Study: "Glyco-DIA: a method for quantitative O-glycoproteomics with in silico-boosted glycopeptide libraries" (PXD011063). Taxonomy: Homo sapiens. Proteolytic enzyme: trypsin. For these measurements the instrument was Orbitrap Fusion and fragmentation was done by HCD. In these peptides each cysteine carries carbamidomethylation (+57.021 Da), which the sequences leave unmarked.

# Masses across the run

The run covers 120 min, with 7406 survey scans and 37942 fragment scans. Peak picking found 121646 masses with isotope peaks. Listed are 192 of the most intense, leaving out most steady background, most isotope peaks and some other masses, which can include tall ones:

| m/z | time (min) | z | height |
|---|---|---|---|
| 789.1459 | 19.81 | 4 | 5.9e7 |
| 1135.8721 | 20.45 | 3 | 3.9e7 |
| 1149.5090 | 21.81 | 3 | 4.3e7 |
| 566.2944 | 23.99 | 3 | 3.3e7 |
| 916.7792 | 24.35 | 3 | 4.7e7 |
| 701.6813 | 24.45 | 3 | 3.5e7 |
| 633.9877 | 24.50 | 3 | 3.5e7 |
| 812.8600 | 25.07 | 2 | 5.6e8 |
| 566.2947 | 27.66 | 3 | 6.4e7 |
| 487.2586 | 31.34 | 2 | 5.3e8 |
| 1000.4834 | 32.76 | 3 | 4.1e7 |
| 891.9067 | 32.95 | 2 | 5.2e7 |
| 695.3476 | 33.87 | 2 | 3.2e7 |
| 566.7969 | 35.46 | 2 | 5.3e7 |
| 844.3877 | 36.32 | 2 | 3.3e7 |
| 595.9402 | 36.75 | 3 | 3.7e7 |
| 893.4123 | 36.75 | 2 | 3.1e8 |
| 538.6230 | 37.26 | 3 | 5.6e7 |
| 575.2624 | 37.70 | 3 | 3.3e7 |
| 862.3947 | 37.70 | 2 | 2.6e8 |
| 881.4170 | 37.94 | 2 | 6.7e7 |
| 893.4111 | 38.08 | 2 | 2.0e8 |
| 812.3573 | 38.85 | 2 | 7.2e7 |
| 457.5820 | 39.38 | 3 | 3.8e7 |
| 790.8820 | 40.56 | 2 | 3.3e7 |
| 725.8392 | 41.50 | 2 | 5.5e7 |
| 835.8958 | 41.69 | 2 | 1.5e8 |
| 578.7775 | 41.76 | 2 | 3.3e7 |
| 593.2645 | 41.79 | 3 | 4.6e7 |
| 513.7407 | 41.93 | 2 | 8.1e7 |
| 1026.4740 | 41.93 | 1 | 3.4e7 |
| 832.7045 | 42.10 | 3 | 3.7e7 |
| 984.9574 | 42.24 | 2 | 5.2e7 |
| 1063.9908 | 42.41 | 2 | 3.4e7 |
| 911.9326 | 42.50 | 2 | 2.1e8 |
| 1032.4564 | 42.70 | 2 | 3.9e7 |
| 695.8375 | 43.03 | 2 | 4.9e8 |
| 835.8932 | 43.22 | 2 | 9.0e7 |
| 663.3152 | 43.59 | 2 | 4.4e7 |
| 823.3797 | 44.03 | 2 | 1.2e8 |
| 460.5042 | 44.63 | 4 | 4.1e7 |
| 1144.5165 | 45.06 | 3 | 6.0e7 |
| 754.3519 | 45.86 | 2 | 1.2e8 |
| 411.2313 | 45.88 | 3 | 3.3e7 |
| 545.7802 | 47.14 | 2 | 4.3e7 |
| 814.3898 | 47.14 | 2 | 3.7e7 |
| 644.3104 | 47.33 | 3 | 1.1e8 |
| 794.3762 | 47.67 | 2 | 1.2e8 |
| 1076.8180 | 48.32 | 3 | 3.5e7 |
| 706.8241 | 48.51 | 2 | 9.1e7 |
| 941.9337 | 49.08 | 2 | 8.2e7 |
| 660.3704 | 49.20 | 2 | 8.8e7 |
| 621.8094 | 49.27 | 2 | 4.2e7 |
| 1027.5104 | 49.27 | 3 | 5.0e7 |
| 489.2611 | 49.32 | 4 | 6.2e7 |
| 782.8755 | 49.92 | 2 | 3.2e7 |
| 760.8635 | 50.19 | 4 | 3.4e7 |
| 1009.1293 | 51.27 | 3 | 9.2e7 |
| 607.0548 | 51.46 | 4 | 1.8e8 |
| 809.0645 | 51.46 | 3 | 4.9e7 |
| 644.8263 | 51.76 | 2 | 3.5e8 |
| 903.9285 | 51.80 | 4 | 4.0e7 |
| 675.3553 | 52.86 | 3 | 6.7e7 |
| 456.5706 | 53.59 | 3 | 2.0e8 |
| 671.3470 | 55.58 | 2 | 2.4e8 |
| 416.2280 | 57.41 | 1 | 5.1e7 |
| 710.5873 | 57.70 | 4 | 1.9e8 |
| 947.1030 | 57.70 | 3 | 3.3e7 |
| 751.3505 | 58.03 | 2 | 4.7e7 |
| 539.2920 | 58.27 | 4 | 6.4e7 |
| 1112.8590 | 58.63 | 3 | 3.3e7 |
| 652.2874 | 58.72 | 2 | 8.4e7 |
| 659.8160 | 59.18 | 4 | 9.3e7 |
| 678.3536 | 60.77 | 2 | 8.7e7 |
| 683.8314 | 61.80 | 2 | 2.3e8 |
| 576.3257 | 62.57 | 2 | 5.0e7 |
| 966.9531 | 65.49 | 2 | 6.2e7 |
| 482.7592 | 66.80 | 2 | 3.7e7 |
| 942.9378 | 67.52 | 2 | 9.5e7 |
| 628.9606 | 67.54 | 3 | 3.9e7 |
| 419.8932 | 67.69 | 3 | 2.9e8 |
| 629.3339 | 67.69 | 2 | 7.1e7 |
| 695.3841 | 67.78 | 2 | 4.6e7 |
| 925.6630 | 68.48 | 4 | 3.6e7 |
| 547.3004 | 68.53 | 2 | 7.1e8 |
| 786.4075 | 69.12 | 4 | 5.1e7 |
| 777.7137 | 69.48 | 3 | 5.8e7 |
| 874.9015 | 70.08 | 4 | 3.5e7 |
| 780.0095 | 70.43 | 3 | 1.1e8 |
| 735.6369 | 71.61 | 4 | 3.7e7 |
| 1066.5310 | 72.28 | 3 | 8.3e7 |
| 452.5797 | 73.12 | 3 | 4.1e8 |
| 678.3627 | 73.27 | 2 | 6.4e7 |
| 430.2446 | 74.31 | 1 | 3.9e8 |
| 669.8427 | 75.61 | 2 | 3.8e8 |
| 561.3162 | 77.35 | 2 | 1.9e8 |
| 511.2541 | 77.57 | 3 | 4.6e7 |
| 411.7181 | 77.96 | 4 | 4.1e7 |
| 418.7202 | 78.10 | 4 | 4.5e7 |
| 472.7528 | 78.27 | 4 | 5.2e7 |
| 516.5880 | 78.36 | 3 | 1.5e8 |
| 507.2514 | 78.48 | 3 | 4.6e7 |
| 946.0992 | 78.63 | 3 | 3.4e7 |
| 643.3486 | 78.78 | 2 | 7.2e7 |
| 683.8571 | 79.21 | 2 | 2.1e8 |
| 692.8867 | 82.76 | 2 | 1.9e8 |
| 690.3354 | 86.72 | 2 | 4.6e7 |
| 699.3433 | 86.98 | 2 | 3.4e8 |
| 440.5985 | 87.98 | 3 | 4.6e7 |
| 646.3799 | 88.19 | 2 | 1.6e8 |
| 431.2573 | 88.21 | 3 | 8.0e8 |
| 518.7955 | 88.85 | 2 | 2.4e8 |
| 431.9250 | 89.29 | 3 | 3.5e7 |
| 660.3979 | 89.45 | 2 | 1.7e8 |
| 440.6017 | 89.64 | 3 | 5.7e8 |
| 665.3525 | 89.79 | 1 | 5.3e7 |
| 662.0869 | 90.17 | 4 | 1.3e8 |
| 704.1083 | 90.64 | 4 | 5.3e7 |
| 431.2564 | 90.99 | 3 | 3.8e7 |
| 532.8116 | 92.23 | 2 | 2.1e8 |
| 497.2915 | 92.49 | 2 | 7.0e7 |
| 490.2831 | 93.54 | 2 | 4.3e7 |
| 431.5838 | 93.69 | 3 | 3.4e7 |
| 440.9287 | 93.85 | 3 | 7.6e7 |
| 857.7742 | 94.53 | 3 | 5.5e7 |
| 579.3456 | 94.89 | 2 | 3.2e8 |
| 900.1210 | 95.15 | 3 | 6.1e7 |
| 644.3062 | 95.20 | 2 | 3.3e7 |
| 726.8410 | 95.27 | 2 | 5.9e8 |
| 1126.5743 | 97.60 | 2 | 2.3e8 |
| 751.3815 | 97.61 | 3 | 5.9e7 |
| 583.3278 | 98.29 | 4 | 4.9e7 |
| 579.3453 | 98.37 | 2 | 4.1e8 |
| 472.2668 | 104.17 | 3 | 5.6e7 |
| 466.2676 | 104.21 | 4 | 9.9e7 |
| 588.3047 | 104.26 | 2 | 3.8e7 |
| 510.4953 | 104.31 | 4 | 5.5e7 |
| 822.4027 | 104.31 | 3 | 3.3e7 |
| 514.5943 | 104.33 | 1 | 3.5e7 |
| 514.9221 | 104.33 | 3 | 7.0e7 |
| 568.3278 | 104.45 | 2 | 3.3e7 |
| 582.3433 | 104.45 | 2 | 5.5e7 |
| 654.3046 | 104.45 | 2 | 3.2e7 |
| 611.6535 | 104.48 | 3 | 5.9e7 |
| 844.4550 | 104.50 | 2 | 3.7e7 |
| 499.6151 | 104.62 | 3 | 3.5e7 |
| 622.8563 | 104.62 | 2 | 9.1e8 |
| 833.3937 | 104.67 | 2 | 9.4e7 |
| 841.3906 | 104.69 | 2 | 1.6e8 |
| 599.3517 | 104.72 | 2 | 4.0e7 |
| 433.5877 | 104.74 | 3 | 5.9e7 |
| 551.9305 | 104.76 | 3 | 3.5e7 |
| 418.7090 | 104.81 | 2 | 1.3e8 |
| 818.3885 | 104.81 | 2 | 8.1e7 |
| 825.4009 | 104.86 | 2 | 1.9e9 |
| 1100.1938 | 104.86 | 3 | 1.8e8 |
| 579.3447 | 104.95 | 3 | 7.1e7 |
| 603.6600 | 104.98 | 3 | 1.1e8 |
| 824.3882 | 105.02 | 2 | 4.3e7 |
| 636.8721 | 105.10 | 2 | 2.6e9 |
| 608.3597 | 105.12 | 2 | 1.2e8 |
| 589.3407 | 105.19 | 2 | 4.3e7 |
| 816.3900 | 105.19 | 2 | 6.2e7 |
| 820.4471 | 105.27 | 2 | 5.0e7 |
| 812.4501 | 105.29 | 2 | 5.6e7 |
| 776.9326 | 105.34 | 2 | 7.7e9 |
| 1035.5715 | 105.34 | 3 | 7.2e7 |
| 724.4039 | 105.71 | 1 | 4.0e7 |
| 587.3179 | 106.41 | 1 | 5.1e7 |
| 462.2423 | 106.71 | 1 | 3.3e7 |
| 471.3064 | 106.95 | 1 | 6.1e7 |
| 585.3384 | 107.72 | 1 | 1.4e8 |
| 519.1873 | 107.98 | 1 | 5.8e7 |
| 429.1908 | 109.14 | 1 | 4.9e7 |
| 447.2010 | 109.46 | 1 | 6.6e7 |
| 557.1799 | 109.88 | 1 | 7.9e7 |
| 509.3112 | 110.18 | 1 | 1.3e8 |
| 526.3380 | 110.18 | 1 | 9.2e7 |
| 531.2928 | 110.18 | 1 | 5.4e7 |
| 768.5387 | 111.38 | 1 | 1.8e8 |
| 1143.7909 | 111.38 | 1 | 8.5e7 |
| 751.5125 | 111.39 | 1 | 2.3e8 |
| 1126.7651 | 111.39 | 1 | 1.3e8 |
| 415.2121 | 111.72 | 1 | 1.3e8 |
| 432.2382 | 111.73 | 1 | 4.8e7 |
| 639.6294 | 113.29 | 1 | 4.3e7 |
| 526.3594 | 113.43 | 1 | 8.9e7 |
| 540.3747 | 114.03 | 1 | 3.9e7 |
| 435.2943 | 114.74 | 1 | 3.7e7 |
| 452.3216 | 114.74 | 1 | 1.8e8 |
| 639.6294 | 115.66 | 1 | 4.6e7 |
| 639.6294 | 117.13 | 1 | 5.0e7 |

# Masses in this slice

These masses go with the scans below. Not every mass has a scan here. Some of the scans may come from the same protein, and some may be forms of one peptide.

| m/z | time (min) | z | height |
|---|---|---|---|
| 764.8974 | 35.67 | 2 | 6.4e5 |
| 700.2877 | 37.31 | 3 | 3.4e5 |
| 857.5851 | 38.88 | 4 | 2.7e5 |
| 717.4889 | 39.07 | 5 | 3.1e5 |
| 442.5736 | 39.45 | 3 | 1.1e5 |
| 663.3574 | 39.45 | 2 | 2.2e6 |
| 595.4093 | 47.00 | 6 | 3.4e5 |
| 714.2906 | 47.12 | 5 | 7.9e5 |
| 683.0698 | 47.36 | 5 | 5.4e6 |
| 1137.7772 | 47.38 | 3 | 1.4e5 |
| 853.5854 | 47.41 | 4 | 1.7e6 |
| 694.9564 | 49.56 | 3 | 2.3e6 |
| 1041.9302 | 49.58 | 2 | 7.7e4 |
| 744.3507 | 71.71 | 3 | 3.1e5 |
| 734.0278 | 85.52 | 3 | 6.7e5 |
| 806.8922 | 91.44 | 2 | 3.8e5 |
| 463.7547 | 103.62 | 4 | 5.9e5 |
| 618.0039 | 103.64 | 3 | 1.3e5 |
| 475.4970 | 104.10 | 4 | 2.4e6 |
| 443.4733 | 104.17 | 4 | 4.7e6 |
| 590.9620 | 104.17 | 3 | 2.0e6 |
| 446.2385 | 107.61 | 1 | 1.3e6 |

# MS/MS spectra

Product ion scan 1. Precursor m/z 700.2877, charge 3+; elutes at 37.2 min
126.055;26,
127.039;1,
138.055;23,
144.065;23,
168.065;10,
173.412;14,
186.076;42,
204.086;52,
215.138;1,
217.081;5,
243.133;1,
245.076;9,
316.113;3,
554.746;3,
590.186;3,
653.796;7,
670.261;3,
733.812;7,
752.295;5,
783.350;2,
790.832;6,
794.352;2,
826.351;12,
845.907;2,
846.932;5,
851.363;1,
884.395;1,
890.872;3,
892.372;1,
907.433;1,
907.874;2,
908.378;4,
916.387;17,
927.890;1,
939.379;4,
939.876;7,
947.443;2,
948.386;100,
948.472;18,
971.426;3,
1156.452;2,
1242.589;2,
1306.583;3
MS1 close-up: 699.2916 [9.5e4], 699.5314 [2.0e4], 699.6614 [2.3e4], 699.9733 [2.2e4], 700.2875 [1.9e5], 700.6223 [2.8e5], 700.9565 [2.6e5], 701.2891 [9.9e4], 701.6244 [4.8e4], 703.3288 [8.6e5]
Labelled peaks:
948.386	Y0^2
204.086	HexNAc
186.076	HexNAc-H2O
144.065	HexNAc fragment
138.055	HexNAc fragment
826.351	y14^2
168.065	HexNAc-2H2O
245.076	b2
653.796	y11^2
733.812	y12^2
790.832	y13^2
217.081	a2
670.261	y5
1306.583	y11
554.746	y9^2
971.426	y8
590.186	b5
890.872	y15^2
316.113	b3
794.352	y14-CH4SO^2
1242.589	y11-CH4SO
783.350	y6
884.395	y7
215.138	internal-TL
907.433	y8-CH4SO
Rank 1: DEANCPTHSTLTCM[Oxidation]SR, carrying O-linked sugar of composition HexNAc1 (+203.079 Da) at an undetermined site - 90%
Protein: Sortilin-related receptor (SORL1, Q92673)

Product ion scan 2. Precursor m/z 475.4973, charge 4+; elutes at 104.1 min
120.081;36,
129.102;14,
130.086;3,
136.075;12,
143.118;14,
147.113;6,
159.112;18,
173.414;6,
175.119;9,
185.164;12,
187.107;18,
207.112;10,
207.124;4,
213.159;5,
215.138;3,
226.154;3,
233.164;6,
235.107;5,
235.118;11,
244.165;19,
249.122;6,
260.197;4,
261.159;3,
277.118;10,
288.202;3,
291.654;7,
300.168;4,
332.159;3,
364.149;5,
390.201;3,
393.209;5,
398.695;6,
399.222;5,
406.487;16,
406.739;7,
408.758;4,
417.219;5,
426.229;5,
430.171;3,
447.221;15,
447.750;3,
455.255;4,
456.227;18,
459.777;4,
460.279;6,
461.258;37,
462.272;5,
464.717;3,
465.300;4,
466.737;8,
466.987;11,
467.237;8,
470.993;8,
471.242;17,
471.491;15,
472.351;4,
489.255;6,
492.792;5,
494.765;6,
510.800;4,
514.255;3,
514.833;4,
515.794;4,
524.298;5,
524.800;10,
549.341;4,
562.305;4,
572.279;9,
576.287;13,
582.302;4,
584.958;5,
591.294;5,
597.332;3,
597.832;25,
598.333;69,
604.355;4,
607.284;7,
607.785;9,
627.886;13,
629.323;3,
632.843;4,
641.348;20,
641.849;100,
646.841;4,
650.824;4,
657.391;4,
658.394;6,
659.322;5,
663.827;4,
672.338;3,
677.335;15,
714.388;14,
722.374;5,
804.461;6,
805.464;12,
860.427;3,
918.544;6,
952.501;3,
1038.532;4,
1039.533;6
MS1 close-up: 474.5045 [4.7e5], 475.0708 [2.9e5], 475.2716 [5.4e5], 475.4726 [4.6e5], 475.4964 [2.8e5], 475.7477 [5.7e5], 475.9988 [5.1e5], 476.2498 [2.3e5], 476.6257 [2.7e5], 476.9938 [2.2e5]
Labelled peaks:
120.081	Imm-F
456.227	y8^2
471.242	p-NH3^4
447.221	y8-H2O^2
471.491	p-NH3^4 M+1
677.335	y6
576.287	y5
136.075	Imm-Y
175.119	y1
470.993	p-H2O^4
291.654	b5-NH3^2
489.255	y4
494.765	b8^2
398.695	y7-H2O^2
462.272	b4
659.322	y6-H2O
300.168	b5^2
582.302	b5-NH3
650.824	y11^2
332.159	b3-NH3
390.201	internal-FLE
Rank 1: KGYLHFLEPHTSGWAR - 90%
Protein: Kinesin-like protein KIF1A (KIF1A, Q12756)

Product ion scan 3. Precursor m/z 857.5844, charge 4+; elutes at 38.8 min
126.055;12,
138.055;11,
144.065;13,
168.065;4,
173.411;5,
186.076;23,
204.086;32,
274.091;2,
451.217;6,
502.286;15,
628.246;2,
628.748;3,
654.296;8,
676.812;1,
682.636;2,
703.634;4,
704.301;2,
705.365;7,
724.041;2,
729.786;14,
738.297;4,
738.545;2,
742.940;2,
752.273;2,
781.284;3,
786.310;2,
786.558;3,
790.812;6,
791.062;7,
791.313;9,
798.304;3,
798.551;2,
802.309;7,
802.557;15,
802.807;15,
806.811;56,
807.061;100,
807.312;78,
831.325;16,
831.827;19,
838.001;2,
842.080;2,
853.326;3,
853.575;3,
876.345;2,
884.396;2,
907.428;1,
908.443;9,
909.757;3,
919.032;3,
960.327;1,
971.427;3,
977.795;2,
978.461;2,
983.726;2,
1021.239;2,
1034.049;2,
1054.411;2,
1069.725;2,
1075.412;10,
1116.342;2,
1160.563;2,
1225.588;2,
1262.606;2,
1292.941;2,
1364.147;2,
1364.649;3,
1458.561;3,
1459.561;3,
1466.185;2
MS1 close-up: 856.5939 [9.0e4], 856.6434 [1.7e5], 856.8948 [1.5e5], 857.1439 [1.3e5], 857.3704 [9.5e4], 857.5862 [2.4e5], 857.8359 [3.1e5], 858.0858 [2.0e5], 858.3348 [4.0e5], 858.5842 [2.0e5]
Labelled peaks: no ion series assigned
Rank 1: no peptide assigned

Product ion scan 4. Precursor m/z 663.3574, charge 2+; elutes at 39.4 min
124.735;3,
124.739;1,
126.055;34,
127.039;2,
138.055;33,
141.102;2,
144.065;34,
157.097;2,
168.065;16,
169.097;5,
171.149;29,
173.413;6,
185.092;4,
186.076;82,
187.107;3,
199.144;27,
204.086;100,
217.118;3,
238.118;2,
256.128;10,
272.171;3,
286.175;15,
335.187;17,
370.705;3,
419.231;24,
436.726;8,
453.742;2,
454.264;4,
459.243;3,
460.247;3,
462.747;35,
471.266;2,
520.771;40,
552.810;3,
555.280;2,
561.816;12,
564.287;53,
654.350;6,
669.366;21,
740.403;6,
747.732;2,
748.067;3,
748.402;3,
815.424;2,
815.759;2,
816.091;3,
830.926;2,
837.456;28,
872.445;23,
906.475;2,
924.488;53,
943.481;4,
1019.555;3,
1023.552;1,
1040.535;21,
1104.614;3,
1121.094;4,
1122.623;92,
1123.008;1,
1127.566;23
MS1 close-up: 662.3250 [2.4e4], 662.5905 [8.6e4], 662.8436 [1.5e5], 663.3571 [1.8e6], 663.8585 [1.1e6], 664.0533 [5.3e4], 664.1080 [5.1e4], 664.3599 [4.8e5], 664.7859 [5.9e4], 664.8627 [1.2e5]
Labelled peaks:
204.086	HexNAc
1122.623	Y0
186.076	HexNAc-H2O
924.488	y9
462.747	y9^2
144.065	HexNAc fragment
138.055	HexNAc fragment
171.149	a2
837.456	y8
199.144	b2
419.231	y8^2
669.366	y6
335.187	y6^2
168.065	HexNAc-2H2O
286.175	b3
561.816	Y0^2
256.128	internal-SPA
740.403	y7
169.097	internal-PA
454.264	b5
185.092	internal-SP
272.171	y2
187.107	internal-VS
370.705	y7^2
906.475	y9-H2O
141.102	internal-PA-CO
453.742	y9-H2O^2
238.118	internal-SPA-H2O
471.266	y4
157.097	internal-SP-CO
1023.552	y10
Rank 1: VVSPAPTAQPR + O-linked sugar of composition HexNAc1 (+203.079 Da) (site open) - 90%
Protein: Papilin (PAPLN, O95428)

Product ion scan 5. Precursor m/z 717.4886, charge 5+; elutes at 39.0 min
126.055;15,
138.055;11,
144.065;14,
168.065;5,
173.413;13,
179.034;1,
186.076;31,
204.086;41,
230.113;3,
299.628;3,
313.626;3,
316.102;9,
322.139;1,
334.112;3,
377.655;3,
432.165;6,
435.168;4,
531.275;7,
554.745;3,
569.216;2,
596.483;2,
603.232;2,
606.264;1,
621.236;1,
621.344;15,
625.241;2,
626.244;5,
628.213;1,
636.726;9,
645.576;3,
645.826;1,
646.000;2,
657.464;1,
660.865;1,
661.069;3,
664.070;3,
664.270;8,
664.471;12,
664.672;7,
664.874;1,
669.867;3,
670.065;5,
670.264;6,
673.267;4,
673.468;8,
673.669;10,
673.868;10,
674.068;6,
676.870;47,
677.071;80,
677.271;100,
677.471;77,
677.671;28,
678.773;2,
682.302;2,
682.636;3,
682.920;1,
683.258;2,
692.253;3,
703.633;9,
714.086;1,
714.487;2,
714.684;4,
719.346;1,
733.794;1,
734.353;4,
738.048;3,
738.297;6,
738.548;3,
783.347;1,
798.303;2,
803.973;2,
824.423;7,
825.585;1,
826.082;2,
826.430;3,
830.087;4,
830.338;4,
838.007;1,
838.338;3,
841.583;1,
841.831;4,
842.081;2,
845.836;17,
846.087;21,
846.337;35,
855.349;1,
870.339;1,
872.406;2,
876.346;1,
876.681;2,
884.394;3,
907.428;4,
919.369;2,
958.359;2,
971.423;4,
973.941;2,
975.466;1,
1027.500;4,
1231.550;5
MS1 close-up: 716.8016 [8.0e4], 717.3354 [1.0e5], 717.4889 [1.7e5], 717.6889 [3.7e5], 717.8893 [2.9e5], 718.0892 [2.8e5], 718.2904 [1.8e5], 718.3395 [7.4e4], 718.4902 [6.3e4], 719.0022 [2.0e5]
Labelled peaks:
677.271	Y0^5 M+2
677.071	Y0^5 M+1
677.471	Y0^5 M+3
676.870	Y0^5
204.086	HexNAc
846.337	Y0^4 M+2
186.076	HexNAc-H2O
846.087	Y0^4 M+1
845.836	Y0^4
144.065	HexNAc fragment
138.055	HexNAc fragment
636.726	b10^2
703.633	y18^3
432.165	b3
670.264	y5
168.065	HexNAc-2H2O
626.244	b5
907.428	y8-CH4SO
971.423	y8
435.168	b7^2
554.745	y9^2
313.626	b5^2
692.253	b17^3
884.394	y7
838.338	y21^3 M+1
377.655	b6^2
876.681	y22^3 M+1
803.973	b20^3
569.216	y4
606.264	y5-CH4SO
876.346	y22^3
783.347	y6
628.213	b10-NH3^2
838.007	y21^3
719.346	y6-CH4SO
Rank 1: RCDGHQDCQDGRDEANCPTHSTLTCM[Oxidation]SR, carrying O-linked sugar of composition HexNAc1 (+203.079 Da) at an undetermined site - 90%
Protein: Sortilin-related receptor (SORL1, Q92673)

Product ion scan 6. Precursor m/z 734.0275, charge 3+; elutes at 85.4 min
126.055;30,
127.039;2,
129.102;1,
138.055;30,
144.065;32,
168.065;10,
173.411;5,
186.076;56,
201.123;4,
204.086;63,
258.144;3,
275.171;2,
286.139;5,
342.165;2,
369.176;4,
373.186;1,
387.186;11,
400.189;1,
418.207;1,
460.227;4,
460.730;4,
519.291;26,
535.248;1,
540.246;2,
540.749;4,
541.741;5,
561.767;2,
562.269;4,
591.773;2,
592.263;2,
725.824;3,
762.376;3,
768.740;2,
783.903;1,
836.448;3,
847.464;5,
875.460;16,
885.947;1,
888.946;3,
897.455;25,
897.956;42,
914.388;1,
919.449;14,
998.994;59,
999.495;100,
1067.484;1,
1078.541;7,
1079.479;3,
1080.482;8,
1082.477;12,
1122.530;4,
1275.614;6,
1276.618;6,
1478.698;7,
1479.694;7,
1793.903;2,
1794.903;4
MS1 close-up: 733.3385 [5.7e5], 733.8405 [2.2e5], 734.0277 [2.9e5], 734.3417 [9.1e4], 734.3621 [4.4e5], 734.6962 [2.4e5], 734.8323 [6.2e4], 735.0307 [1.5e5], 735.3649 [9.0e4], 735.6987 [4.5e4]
Labelled peaks: no ion series assigned
Rank 1: no peptide assigned

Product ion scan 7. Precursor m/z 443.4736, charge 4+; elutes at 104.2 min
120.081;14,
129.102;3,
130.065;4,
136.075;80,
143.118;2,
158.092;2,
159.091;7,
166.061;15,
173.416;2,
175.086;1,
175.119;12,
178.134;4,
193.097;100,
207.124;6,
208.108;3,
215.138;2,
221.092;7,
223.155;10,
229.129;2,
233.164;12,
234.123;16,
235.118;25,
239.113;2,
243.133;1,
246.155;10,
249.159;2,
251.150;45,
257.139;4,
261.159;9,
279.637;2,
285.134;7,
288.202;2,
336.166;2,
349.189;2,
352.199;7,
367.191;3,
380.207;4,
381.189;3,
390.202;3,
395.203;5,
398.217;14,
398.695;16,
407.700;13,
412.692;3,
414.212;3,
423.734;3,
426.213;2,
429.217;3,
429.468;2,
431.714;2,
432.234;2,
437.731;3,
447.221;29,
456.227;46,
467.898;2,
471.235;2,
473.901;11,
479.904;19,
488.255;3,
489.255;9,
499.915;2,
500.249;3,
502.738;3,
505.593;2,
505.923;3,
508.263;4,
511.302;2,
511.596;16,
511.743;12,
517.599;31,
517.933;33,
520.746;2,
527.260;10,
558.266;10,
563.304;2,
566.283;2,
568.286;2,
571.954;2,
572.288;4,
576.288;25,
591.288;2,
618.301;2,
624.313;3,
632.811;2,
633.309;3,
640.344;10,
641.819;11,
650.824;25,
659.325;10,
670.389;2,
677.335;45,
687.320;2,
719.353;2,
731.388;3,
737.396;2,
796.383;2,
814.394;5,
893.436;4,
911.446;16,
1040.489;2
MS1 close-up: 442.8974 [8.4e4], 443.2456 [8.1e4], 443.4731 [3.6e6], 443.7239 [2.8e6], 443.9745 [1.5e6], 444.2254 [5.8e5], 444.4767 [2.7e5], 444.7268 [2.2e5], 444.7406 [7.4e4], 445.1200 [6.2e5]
Against scan 2, this peptide measures about 128.09 Da lighter. The peaks in common include that scan's y1, y4, y5, y6, y8^2 and y11^2.
Labelled peaks:
193.097	a2
136.075	Imm-Y
456.227	y8^2
677.335	y6
251.150	internal-LH
517.933	y13^3 M+1
517.599	y13^3
447.221	b12^3
235.118	internal-PH
650.824	y11^2
576.288	y5
479.904	y12^3
398.695	y7-H2O^2
911.446	y8
120.081	Imm-F
398.217	internal-LHF
407.700	y7^2
175.119	y1
511.743	y9-H2O^2
233.164	internal-FL-CO
641.819	b11^2
223.155	internal-LH-CO
246.155	y2
659.325	y6-H2O
527.260	internal-HFLE
261.159	internal-FL
489.255	y4
221.092	b2
159.091	Imm-W
285.134	internal-HF
207.124	internal-PH-CO
814.394	y7
257.139	internal-HF-CO
893.436	y8-H2O
414.212	internal-YLH
390.202	internal-FLE
429.217	y14^4
731.388	b6
208.108	y3-NH3^2
511.302	internal-LHFL
432.234	y3
520.746	y9^2
229.129	y2-NH3
719.353	y12^2
1040.489	y9
796.383	y7-H2O
618.301	b5
471.235	b4
568.286	y10-H2O^2
429.468	y14^4 M+1
215.138	internal-LE-CO
158.092	y1-NH3
571.954	y14^3
239.113	internal-HT
336.166	internal-PHT
632.811	b11-H2O^2
243.133	internal-LE
Rank 1: GYLHFLEPHTSGWAR - 99%
Protein: Kinesin-like protein KIF1A (KIF1A, Q12756)

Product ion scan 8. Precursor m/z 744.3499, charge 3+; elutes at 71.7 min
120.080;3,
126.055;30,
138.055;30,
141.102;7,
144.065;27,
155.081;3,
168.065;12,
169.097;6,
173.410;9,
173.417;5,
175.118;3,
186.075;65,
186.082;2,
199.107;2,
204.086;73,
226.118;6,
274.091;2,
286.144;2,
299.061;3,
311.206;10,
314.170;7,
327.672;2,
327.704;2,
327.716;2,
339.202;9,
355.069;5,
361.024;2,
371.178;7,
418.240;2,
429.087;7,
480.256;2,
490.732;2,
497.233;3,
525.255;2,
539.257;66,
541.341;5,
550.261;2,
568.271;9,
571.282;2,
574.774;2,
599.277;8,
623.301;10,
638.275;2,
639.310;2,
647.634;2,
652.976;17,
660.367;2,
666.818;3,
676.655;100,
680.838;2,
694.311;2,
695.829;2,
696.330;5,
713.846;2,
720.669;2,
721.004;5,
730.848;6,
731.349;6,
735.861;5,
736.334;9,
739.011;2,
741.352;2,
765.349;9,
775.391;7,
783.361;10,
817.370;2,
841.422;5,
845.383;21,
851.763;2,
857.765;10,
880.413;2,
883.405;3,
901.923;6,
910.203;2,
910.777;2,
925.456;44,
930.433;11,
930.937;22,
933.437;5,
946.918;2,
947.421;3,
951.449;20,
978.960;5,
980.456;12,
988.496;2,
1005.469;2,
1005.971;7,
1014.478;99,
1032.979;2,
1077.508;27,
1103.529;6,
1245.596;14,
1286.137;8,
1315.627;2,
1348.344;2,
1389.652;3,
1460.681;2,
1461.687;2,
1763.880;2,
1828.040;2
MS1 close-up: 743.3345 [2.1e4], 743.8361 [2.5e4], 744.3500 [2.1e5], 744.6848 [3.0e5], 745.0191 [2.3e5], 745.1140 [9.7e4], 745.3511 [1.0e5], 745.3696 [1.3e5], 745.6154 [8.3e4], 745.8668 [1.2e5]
Labelled peaks:
676.655	Y0^3
1014.478	Y0^2
204.086	HexNAc
539.257	y9^2
186.075	HexNAc-H2O
138.055	HexNAc fragment
1077.508	y9
144.065	HexNAc fragment
930.937	y19^2 M+1
845.383	y17^2
951.449	b12
652.976	y20^3
1245.596	y11
980.456	y8
168.065	HexNAc-2H2O
930.433	y19^2
311.206	a4
783.361	b10
623.301	y11^2
339.202	b4
568.271	b7
765.349	b10-H2O
736.334	y6
599.277	y5
141.102	a2
731.349	y14^2 M+1
901.923	y18^2
730.848	y14^2
169.097	b2
226.118	b3
933.437	b12-H2O
978.960	y20^2
696.330	b9
120.080	Imm-F
1389.652	y13
666.818	y12^2
883.405	y7
175.118	y1
155.081	internal-PG
497.233	internal-PGLGGD
490.732	y8^2
880.413	b11
1461.687	y14 M+1
639.310	b8
1460.681	y14
550.261	b7-H2O
574.774	y10^2
Rank 1: APGLGGDAGSPAPPFHSSSYR plus O-linked sugar of composition HexNAc1 (+203.079 Da), site not determined - 90%
Protein: Papilin (PAPLN, O95428)

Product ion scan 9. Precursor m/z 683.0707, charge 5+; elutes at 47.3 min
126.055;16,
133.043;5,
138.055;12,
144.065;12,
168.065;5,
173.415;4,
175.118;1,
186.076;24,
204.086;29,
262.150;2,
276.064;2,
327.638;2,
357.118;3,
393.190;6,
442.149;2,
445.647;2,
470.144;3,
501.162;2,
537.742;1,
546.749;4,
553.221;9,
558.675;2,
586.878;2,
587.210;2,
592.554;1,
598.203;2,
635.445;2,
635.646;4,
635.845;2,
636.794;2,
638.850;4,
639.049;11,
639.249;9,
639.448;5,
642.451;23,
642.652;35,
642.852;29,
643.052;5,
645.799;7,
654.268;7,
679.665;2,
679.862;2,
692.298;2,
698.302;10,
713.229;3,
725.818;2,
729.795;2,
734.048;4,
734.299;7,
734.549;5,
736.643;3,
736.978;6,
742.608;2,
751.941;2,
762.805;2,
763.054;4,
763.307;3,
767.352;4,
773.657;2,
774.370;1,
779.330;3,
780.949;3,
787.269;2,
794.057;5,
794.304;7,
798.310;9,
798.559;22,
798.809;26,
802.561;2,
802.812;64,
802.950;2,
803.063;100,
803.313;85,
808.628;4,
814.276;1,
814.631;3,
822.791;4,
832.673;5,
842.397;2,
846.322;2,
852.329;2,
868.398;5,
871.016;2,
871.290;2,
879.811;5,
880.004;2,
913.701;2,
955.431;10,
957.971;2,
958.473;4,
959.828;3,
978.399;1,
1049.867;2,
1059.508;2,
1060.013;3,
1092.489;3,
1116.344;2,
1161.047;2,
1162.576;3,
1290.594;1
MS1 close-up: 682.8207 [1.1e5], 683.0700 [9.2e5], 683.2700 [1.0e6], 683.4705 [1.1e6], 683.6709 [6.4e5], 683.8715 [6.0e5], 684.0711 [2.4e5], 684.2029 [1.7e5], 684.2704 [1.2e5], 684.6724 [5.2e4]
Labelled peaks:
803.063	Y0^4 M+1
803.313	Y0^4 M+2
802.812	Y0^4
642.652	Y0^5 M+1
642.852	Y0^5 M+2
204.086	HexNAc
186.076	HexNAc-H2O
642.451	Y0^5
144.065	HexNAc fragment
138.055	HexNAc fragment
698.302	y18^3
955.431	y8
553.221	y4
654.268	y5
645.799	y11^2
736.978	y19^3 M+1
393.190	y3
168.065	HexNAc-2H2O
868.398	y7
133.043	a1
643.052	Y0^5 M+3
879.811	b15^2
832.673	y21^3
767.352	y6
822.791	b14^2
546.749	y9^2
736.643	y19^3
1092.489	y9
959.828	b16^2
713.229	b6
357.118	b6^2
470.144	b4
779.330	y20^3
814.631	b21^3
780.949	b20^3
1116.344	b9
787.269	b13^2
871.016	y22^3
725.818	y12^2
913.701	y23^3
587.210	b15^3 M+1
327.638	y5^2
1049.867	b18-H2O^2
262.150	y2
871.290	b15-NH3^2
598.203	b5
852.329	b22^3
501.162	b8^2
442.149	a4
751.941	b19^3
586.878	b15^3
636.794	y11-H2O^2
558.675	b9^2
276.064	b2
537.742	y9-H2O^2
814.276	b14-NH3^2
1290.594	y11
978.399	y25^3
175.118	y1
Rank 1: CDGHQDCQDGRDEANCPTHSTLTCMSR plus O-linked sugar of composition HexNAc1 (+203.079 Da), site not determined - 90%
Protein: Sortilin-related receptor (SORL1, Q92673)

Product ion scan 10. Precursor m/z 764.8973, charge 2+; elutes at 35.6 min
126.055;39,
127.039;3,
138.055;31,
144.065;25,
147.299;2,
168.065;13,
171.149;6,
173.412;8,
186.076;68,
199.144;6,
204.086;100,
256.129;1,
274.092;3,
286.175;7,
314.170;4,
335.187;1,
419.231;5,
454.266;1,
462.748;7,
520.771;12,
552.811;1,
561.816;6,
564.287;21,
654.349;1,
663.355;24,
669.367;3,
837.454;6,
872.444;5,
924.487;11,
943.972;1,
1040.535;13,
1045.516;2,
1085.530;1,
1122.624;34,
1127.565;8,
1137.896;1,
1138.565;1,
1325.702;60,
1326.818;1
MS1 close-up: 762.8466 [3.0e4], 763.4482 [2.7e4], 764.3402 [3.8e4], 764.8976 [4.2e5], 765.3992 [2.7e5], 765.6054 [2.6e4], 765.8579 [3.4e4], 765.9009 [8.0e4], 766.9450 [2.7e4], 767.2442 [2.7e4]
Labelled peaks: no ion series assigned
Rank 1: no reliable match

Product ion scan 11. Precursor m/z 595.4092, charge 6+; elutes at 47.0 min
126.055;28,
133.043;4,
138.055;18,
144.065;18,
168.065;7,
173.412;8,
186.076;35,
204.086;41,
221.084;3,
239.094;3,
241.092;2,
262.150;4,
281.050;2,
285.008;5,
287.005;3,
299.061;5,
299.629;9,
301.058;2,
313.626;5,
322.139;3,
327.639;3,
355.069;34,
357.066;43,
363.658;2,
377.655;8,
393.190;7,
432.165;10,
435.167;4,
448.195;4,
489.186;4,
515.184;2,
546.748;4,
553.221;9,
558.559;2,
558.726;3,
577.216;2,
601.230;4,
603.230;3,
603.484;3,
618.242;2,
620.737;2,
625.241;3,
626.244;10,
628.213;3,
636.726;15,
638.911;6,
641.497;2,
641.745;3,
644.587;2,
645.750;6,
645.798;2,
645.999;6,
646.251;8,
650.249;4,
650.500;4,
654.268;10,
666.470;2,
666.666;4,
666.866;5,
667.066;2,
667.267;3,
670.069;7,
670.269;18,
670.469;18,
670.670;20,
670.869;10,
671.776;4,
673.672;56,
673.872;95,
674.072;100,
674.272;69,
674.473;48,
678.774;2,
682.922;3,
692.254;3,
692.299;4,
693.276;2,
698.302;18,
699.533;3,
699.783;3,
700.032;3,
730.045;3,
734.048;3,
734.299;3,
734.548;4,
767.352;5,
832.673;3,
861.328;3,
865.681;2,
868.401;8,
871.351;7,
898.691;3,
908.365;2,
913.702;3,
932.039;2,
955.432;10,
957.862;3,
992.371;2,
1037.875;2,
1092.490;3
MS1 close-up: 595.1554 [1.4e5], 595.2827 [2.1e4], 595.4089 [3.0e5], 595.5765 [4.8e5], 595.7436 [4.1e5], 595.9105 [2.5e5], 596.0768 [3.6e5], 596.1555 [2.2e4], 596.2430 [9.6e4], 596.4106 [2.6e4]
Labelled peaks:
674.072	Y0^5 M+2
673.872	Y0^5 M+1
674.272	Y0^5 M+3
673.672	Y0^5
204.086	HexNAc
186.076	HexNAc-H2O
138.055	HexNAc fragment
144.065	HexNAc fragment
698.302	y18^3
636.726	b10^2
955.432	y8
626.244	b5
432.165	b3
654.268	y5
553.221	y4
377.655	b6^2
868.401	y7
393.190	y3
168.065	HexNAc-2H2O
638.911	b16^3
313.626	b5^2
767.352	y6
262.150	y2
435.167	b7^2
133.043	Imm-C(cam)
546.748	y9^2
489.186	b4
957.862	b16^2
692.254	b17^3
832.673	y21^3
913.702	y23^3
628.213	b10-NH3^2
1092.490	y9
327.639	y5^2
645.798	y11^2
515.184	b8^2
577.216	b14^3
1037.875	b17^2
Rank 1: RCDGHQDCQDGRDEANCPTHSTLTCMSR with O-linked sugar of composition HexNAc1 (+203.079 Da); the site is not settled - 90%
Protein: Sortilin-related receptor (SORL1, Q92673)

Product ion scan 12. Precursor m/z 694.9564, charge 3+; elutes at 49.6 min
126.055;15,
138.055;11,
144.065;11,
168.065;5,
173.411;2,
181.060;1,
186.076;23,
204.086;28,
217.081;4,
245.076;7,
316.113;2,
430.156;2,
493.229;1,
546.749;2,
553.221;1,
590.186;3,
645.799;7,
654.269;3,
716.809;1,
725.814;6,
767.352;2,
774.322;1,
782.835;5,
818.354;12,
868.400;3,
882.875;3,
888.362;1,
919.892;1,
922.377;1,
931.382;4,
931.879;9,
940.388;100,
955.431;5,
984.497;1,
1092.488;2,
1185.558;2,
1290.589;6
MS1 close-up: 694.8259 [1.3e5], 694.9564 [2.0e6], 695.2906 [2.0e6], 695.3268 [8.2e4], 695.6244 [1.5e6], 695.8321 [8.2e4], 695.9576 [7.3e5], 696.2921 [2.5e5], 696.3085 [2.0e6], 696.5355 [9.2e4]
Labelled peaks:
940.388	Y0^2
204.086	HexNAc
186.076	HexNAc-H2O
818.354	y14^2
144.065	HexNAc fragment
138.055	HexNAc fragment
245.076	b2
645.799	y11^2
1290.589	y11
725.814	y12^2
782.835	y13^2
955.431	y8
168.065	HexNAc-2H2O
217.081	a2
882.875	y15^2
590.186	b5
868.400	y7
654.269	y5
1092.488	y9
430.156	b4
316.113	b3
767.352	y6
546.749	y9^2
716.809	y12-H2O^2
553.221	y4
774.322	y13-NH3^2
Rank 1: DEANCPTHSTLTCMSR with O-linked sugar of composition HexNAc1 (+203.079 Da); the site is not settled - 90%
Protein: Sortilin-related receptor (SORL1, Q92673)

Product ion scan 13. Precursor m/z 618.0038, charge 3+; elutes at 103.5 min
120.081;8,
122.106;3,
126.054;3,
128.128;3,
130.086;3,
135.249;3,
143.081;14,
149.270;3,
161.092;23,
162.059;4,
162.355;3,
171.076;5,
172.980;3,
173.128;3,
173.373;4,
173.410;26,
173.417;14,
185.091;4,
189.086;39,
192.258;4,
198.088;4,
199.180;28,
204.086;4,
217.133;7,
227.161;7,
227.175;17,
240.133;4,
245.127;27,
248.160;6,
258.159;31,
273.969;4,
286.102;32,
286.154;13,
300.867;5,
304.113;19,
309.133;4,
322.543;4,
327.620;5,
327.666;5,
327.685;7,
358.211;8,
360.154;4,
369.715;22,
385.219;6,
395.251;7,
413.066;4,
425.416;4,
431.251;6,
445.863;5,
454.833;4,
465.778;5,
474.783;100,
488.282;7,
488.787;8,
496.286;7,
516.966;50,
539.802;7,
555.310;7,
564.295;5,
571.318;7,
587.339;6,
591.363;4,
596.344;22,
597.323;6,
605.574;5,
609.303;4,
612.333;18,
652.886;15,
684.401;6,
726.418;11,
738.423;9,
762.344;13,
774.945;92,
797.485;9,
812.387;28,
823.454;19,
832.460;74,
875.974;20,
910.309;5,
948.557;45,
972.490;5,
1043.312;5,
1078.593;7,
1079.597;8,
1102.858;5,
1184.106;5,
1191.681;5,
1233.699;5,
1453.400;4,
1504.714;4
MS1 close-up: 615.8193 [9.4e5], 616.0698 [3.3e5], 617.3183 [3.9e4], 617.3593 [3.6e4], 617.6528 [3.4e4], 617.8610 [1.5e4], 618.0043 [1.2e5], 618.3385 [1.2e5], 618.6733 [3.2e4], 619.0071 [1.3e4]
Labelled peaks:
774.945	y14^2
832.460	y15^2
516.966	y14^3
189.086	b2
286.102	b3-H2O
199.180	internal-IL-CO
245.127	internal-PF
161.092	a2
596.344	y11^2
875.974	y16^2
304.113	b3
823.454	y15-H2O^2
612.333	p-NH3^3
227.175	internal-IL
652.886	y12^2
726.418	y13^2
797.485	y7
120.081	Imm-F
358.211	internal-PFI
1079.597	y10 M+1
555.310	y15^3
571.318	y5
1078.593	y10
496.286	y9^2
539.802	y10^2
217.133	internal-PF-CO
684.401	y6
587.339	y11-H2O^2
248.160	y2
385.219	y3
171.076	b2-H2O
1191.681	y11
360.154	internal-DPF
130.086	y1-NH3
Rank 1: TSDPFILSGHILSVHTK - 99%
Protein: Zinc finger protein 711 (ZNF711, Q9Y462)

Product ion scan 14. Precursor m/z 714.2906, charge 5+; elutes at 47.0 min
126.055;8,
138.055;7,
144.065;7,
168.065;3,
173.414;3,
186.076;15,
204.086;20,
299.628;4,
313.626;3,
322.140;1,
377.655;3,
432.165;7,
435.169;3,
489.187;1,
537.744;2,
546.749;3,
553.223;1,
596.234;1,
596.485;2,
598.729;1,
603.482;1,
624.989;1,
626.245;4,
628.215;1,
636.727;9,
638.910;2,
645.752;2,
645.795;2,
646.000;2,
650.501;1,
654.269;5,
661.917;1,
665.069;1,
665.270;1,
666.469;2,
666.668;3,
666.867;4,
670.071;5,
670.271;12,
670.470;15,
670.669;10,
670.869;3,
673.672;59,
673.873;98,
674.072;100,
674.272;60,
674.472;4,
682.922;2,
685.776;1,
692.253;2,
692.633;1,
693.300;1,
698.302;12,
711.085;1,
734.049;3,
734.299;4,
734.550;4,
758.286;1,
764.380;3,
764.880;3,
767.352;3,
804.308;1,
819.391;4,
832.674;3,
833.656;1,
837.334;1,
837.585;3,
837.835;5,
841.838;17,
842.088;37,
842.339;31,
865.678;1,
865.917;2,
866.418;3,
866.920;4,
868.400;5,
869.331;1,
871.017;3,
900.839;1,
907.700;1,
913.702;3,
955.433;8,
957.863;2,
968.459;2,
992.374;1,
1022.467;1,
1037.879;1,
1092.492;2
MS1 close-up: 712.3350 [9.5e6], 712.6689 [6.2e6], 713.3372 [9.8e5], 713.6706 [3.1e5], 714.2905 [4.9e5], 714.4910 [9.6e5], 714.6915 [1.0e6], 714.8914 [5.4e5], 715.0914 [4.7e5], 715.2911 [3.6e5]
Labelled peaks:
674.072	Y0^5 M+2
673.873	Y0^5 M+1
674.272	Y0^5 M+3
673.672	Y0^5
842.088	Y0^4 M+1
842.339	Y0^4 M+2
204.086	HexNAc
841.838	Y0^4
186.076	HexNAc-H2O
698.302	y18^3
636.727	b10^2
955.433	y8
144.065	HexNAc fragment
138.055	HexNAc fragment
432.165	b3
868.400	y7
654.269	y5
626.245	b5
546.749	y9^2
377.655	b6^2
435.169	b7^2
913.702	y23^3
168.065	HexNAc-2H2O
313.626	b5^2
832.674	y21^3
767.352	y6
871.017	y22^3
692.253	b17^3
1092.492	y9
638.910	b16^3
957.863	b16^2
537.744	y9-H2O^2
645.795	y11^2
489.187	b4
758.286	b19^3
1037.879	b17^2
628.215	b10-NH3^2
553.223	y4
869.331	b7
900.839	b15^2
Rank 1: RCDGHQDCQDGRDEANCPTHSTLTCMSR, carrying O-linked sugar of composition HexNAc1 (+203.079 Da) at an undetermined site - 90%
Protein: Sortilin-related receptor (SORL1, Q92673)

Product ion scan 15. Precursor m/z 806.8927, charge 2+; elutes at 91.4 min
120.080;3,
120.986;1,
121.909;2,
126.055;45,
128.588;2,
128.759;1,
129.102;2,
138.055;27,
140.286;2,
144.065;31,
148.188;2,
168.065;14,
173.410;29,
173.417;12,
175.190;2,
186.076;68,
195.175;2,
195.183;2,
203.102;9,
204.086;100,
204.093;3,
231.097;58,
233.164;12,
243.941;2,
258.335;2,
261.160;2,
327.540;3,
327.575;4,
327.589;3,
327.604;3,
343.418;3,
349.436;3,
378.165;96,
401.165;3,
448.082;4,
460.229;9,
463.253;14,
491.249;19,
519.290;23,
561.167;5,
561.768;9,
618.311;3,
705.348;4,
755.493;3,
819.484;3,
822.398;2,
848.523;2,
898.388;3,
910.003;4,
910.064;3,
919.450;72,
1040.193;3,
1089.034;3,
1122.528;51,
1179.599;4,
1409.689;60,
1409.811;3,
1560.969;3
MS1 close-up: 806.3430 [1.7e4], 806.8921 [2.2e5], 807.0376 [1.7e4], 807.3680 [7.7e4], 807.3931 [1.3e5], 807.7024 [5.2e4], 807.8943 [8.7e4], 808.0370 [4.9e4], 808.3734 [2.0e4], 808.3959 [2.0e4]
Labelled peaks:
204.086	HexNAc
378.165	b3
919.450	y8
186.076	HexNAc-H2O
1409.689	Y0
231.097	b2
144.065	HexNAc fragment
138.055	HexNAc fragment
519.290	y4
491.249	b4
463.253	a4
168.065	HexNAc-2H2O
233.164	internal-FI-CO
460.229	y8^2
203.102	a2
705.348	Y0^2
1179.599	y10
120.080	Imm-F
401.165	internal-PSTD
261.160	internal-FI
822.398	y7
129.102	y1-H2O
Rank 1: TEFIPSTDPFQK plus O-linked sugar of composition HexNAc1 (+203.079 Da), site not determined - 90%
Protein: Coiled-coil domain-containing protein 134 (CCDC134, Q9H6E4)

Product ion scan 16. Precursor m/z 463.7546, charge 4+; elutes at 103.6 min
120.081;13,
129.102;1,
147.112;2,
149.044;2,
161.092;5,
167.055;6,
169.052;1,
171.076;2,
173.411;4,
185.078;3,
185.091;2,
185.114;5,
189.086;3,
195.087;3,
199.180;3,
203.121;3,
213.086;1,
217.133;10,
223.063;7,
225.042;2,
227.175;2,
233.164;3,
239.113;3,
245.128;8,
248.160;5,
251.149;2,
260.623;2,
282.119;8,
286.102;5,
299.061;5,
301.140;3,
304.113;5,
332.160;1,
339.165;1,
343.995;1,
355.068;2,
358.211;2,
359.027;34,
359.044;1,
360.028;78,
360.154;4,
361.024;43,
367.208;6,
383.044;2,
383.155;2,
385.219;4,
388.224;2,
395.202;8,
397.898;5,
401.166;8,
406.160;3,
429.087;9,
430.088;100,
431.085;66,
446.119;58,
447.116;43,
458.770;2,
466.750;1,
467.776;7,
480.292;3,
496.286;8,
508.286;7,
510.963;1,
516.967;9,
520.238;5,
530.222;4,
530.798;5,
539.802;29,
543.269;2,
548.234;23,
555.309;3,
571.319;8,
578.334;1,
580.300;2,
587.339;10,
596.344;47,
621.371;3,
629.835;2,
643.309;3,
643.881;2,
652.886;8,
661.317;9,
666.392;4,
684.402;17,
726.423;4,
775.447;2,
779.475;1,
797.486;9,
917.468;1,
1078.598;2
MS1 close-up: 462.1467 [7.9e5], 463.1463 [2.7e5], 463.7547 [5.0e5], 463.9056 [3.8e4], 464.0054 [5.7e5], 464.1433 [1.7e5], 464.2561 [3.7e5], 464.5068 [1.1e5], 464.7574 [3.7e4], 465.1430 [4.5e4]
Same neutral mass as scan 13, at another charge and at about the same time. Recurring here: that scan's y9^2, y10, y10^2, y11^2, y12^2, y13^2, y14^3 and y15^3.
Labelled peaks:
596.344	y11^2
539.802	y10^2
548.234	b5
684.402	y6
120.081	Imm-F
587.339	y11-H2O^2
661.317	b6
797.486	y7
516.967	y14^3
395.202	internal-LSGH
571.319	y5
282.119	internal-SGH
652.886	y12^2
401.166	b4
496.286	y9^2
467.776	y8^2
367.208	y3-H2O
520.238	a5
530.798	y10-H2O^2
286.102	b3-H2O
161.092	a2
397.898	y11^3
304.113	b3
248.160	y2
726.423	y13^2
360.154	internal-DPF
385.219	y3
666.392	y6-H2O
530.222	b5-H2O
189.086	b2
643.309	b6-H2O
555.309	y15^3
643.881	y12-H2O^2
147.112	y1
1078.598	y10
171.076	b2-H2O
383.155	b4-H2O
358.211	internal-PFI
458.770	y8-H2O^2
129.102	y1-H2O
779.475	y7-H2O
Rank 1: TSDPFILSGHILSVHTK - 99%
Protein: Zinc finger protein 711 (ZNF711, Q9Y462)

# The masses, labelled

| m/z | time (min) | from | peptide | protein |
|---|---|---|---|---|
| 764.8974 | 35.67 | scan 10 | unknown | - |
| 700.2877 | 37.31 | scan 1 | DEANCPTHSTLTCM[Oxidation]SR with O-linked sugar of composition HexNAc1 (+203.079 Da); the site is not settled | SORL1 |
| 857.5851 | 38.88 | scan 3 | unknown | - |
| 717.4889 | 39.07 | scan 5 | RCDGHQDCQDGRDEANCPTHSTLTCM[Oxidation]SR, carrying O-linked sugar of composition HexNAc1 (+203.079 Da) at an undetermined site | SORL1 |
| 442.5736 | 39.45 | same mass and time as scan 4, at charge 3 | VVSPAPTAQPR and O-linked sugar of composition HexNAc1 (+203.079 Da), position not fixed by the fragments | PAPLN |
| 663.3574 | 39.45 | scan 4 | VVSPAPTAQPR, carrying O-linked sugar of composition HexNAc1 (+203.079 Da) at an undetermined site | PAPLN |
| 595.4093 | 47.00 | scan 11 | RCDGHQDCQDGRDEANCPTHSTLTCMSR and O-linked sugar of composition HexNAc1 (+203.079 Da), position not fixed by the fragments | SORL1 |
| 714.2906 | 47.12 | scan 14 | RCDGHQDCQDGRDEANCPTHSTLTCMSR with O-linked sugar of composition HexNAc1 (+203.079 Da) (unlocalised) | SORL1 |
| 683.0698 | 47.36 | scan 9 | CDGHQDCQDGRDEANCPTHSTLTCMSR plus O-linked sugar of composition HexNAc1 (+203.079 Da), site not determined | SORL1 |
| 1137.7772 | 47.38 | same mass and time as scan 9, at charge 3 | CDGHQDCQDGRDEANCPTHSTLTCMSR with O-linked sugar of composition HexNAc1 (+203.079 Da) (unlocalised) | SORL1 |
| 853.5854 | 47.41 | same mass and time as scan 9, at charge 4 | CDGHQDCQDGRDEANCPTHSTLTCMSR and O-linked sugar of composition HexNAc1 (+203.079 Da), position not fixed by the fragments | SORL1 |
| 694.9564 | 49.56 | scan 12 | DEANCPTHSTLTCMSR and O-linked sugar of composition HexNAc1 (+203.079 Da), position not fixed by the fragments | SORL1 |
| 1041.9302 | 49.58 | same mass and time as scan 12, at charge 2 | DEANCPTHSTLTCMSR plus O-linked sugar of composition HexNAc1 (+203.079 Da), site not determined | SORL1 |
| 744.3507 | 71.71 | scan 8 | APGLGGDAGSPAPPFHSSSYR + O-linked sugar of composition HexNAc1 (+203.079 Da) (site open) | PAPLN |
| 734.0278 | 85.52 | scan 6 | unknown | - |
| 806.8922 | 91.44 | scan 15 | TEFIPSTDPFQK with O-linked sugar of composition HexNAc1 (+203.079 Da); the site is not settled | CCDC134 |
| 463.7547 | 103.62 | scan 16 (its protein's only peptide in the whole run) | TSDPFILSGHILSVHTK | ZNF711 (rests on one peptide) |
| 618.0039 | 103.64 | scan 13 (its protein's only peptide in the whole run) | TSDPFILSGHILSVHTK | ZNF711 (rests on one peptide) |
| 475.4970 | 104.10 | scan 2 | KGYLHFLEPHTSGWAR | KIF1A |
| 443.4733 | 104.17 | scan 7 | GYLHFLEPHTSGWAR | KIF1A |
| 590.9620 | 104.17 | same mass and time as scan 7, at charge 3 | GYLHFLEPHTSGWAR | KIF1A |
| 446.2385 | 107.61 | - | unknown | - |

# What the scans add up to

- Scans 1, 5, 9, 11, 12 and 14: 3 peptides of Sortilin-related receptor (SORL1, Q92673). These scans cover residues 1490-1517 of its 2214 residues.
- Scans 2 and 7: 2 peptides of Kinesin-like protein KIF1A (KIF1A, Q12756). These scans cover residues 1579-1594 of its 1690 residues.
- Scans 4 and 8: 2 peptides of Papilin (PAPLN, O95428). These scans cover residues 888-908 and 1219-1229 of its 1278 residues.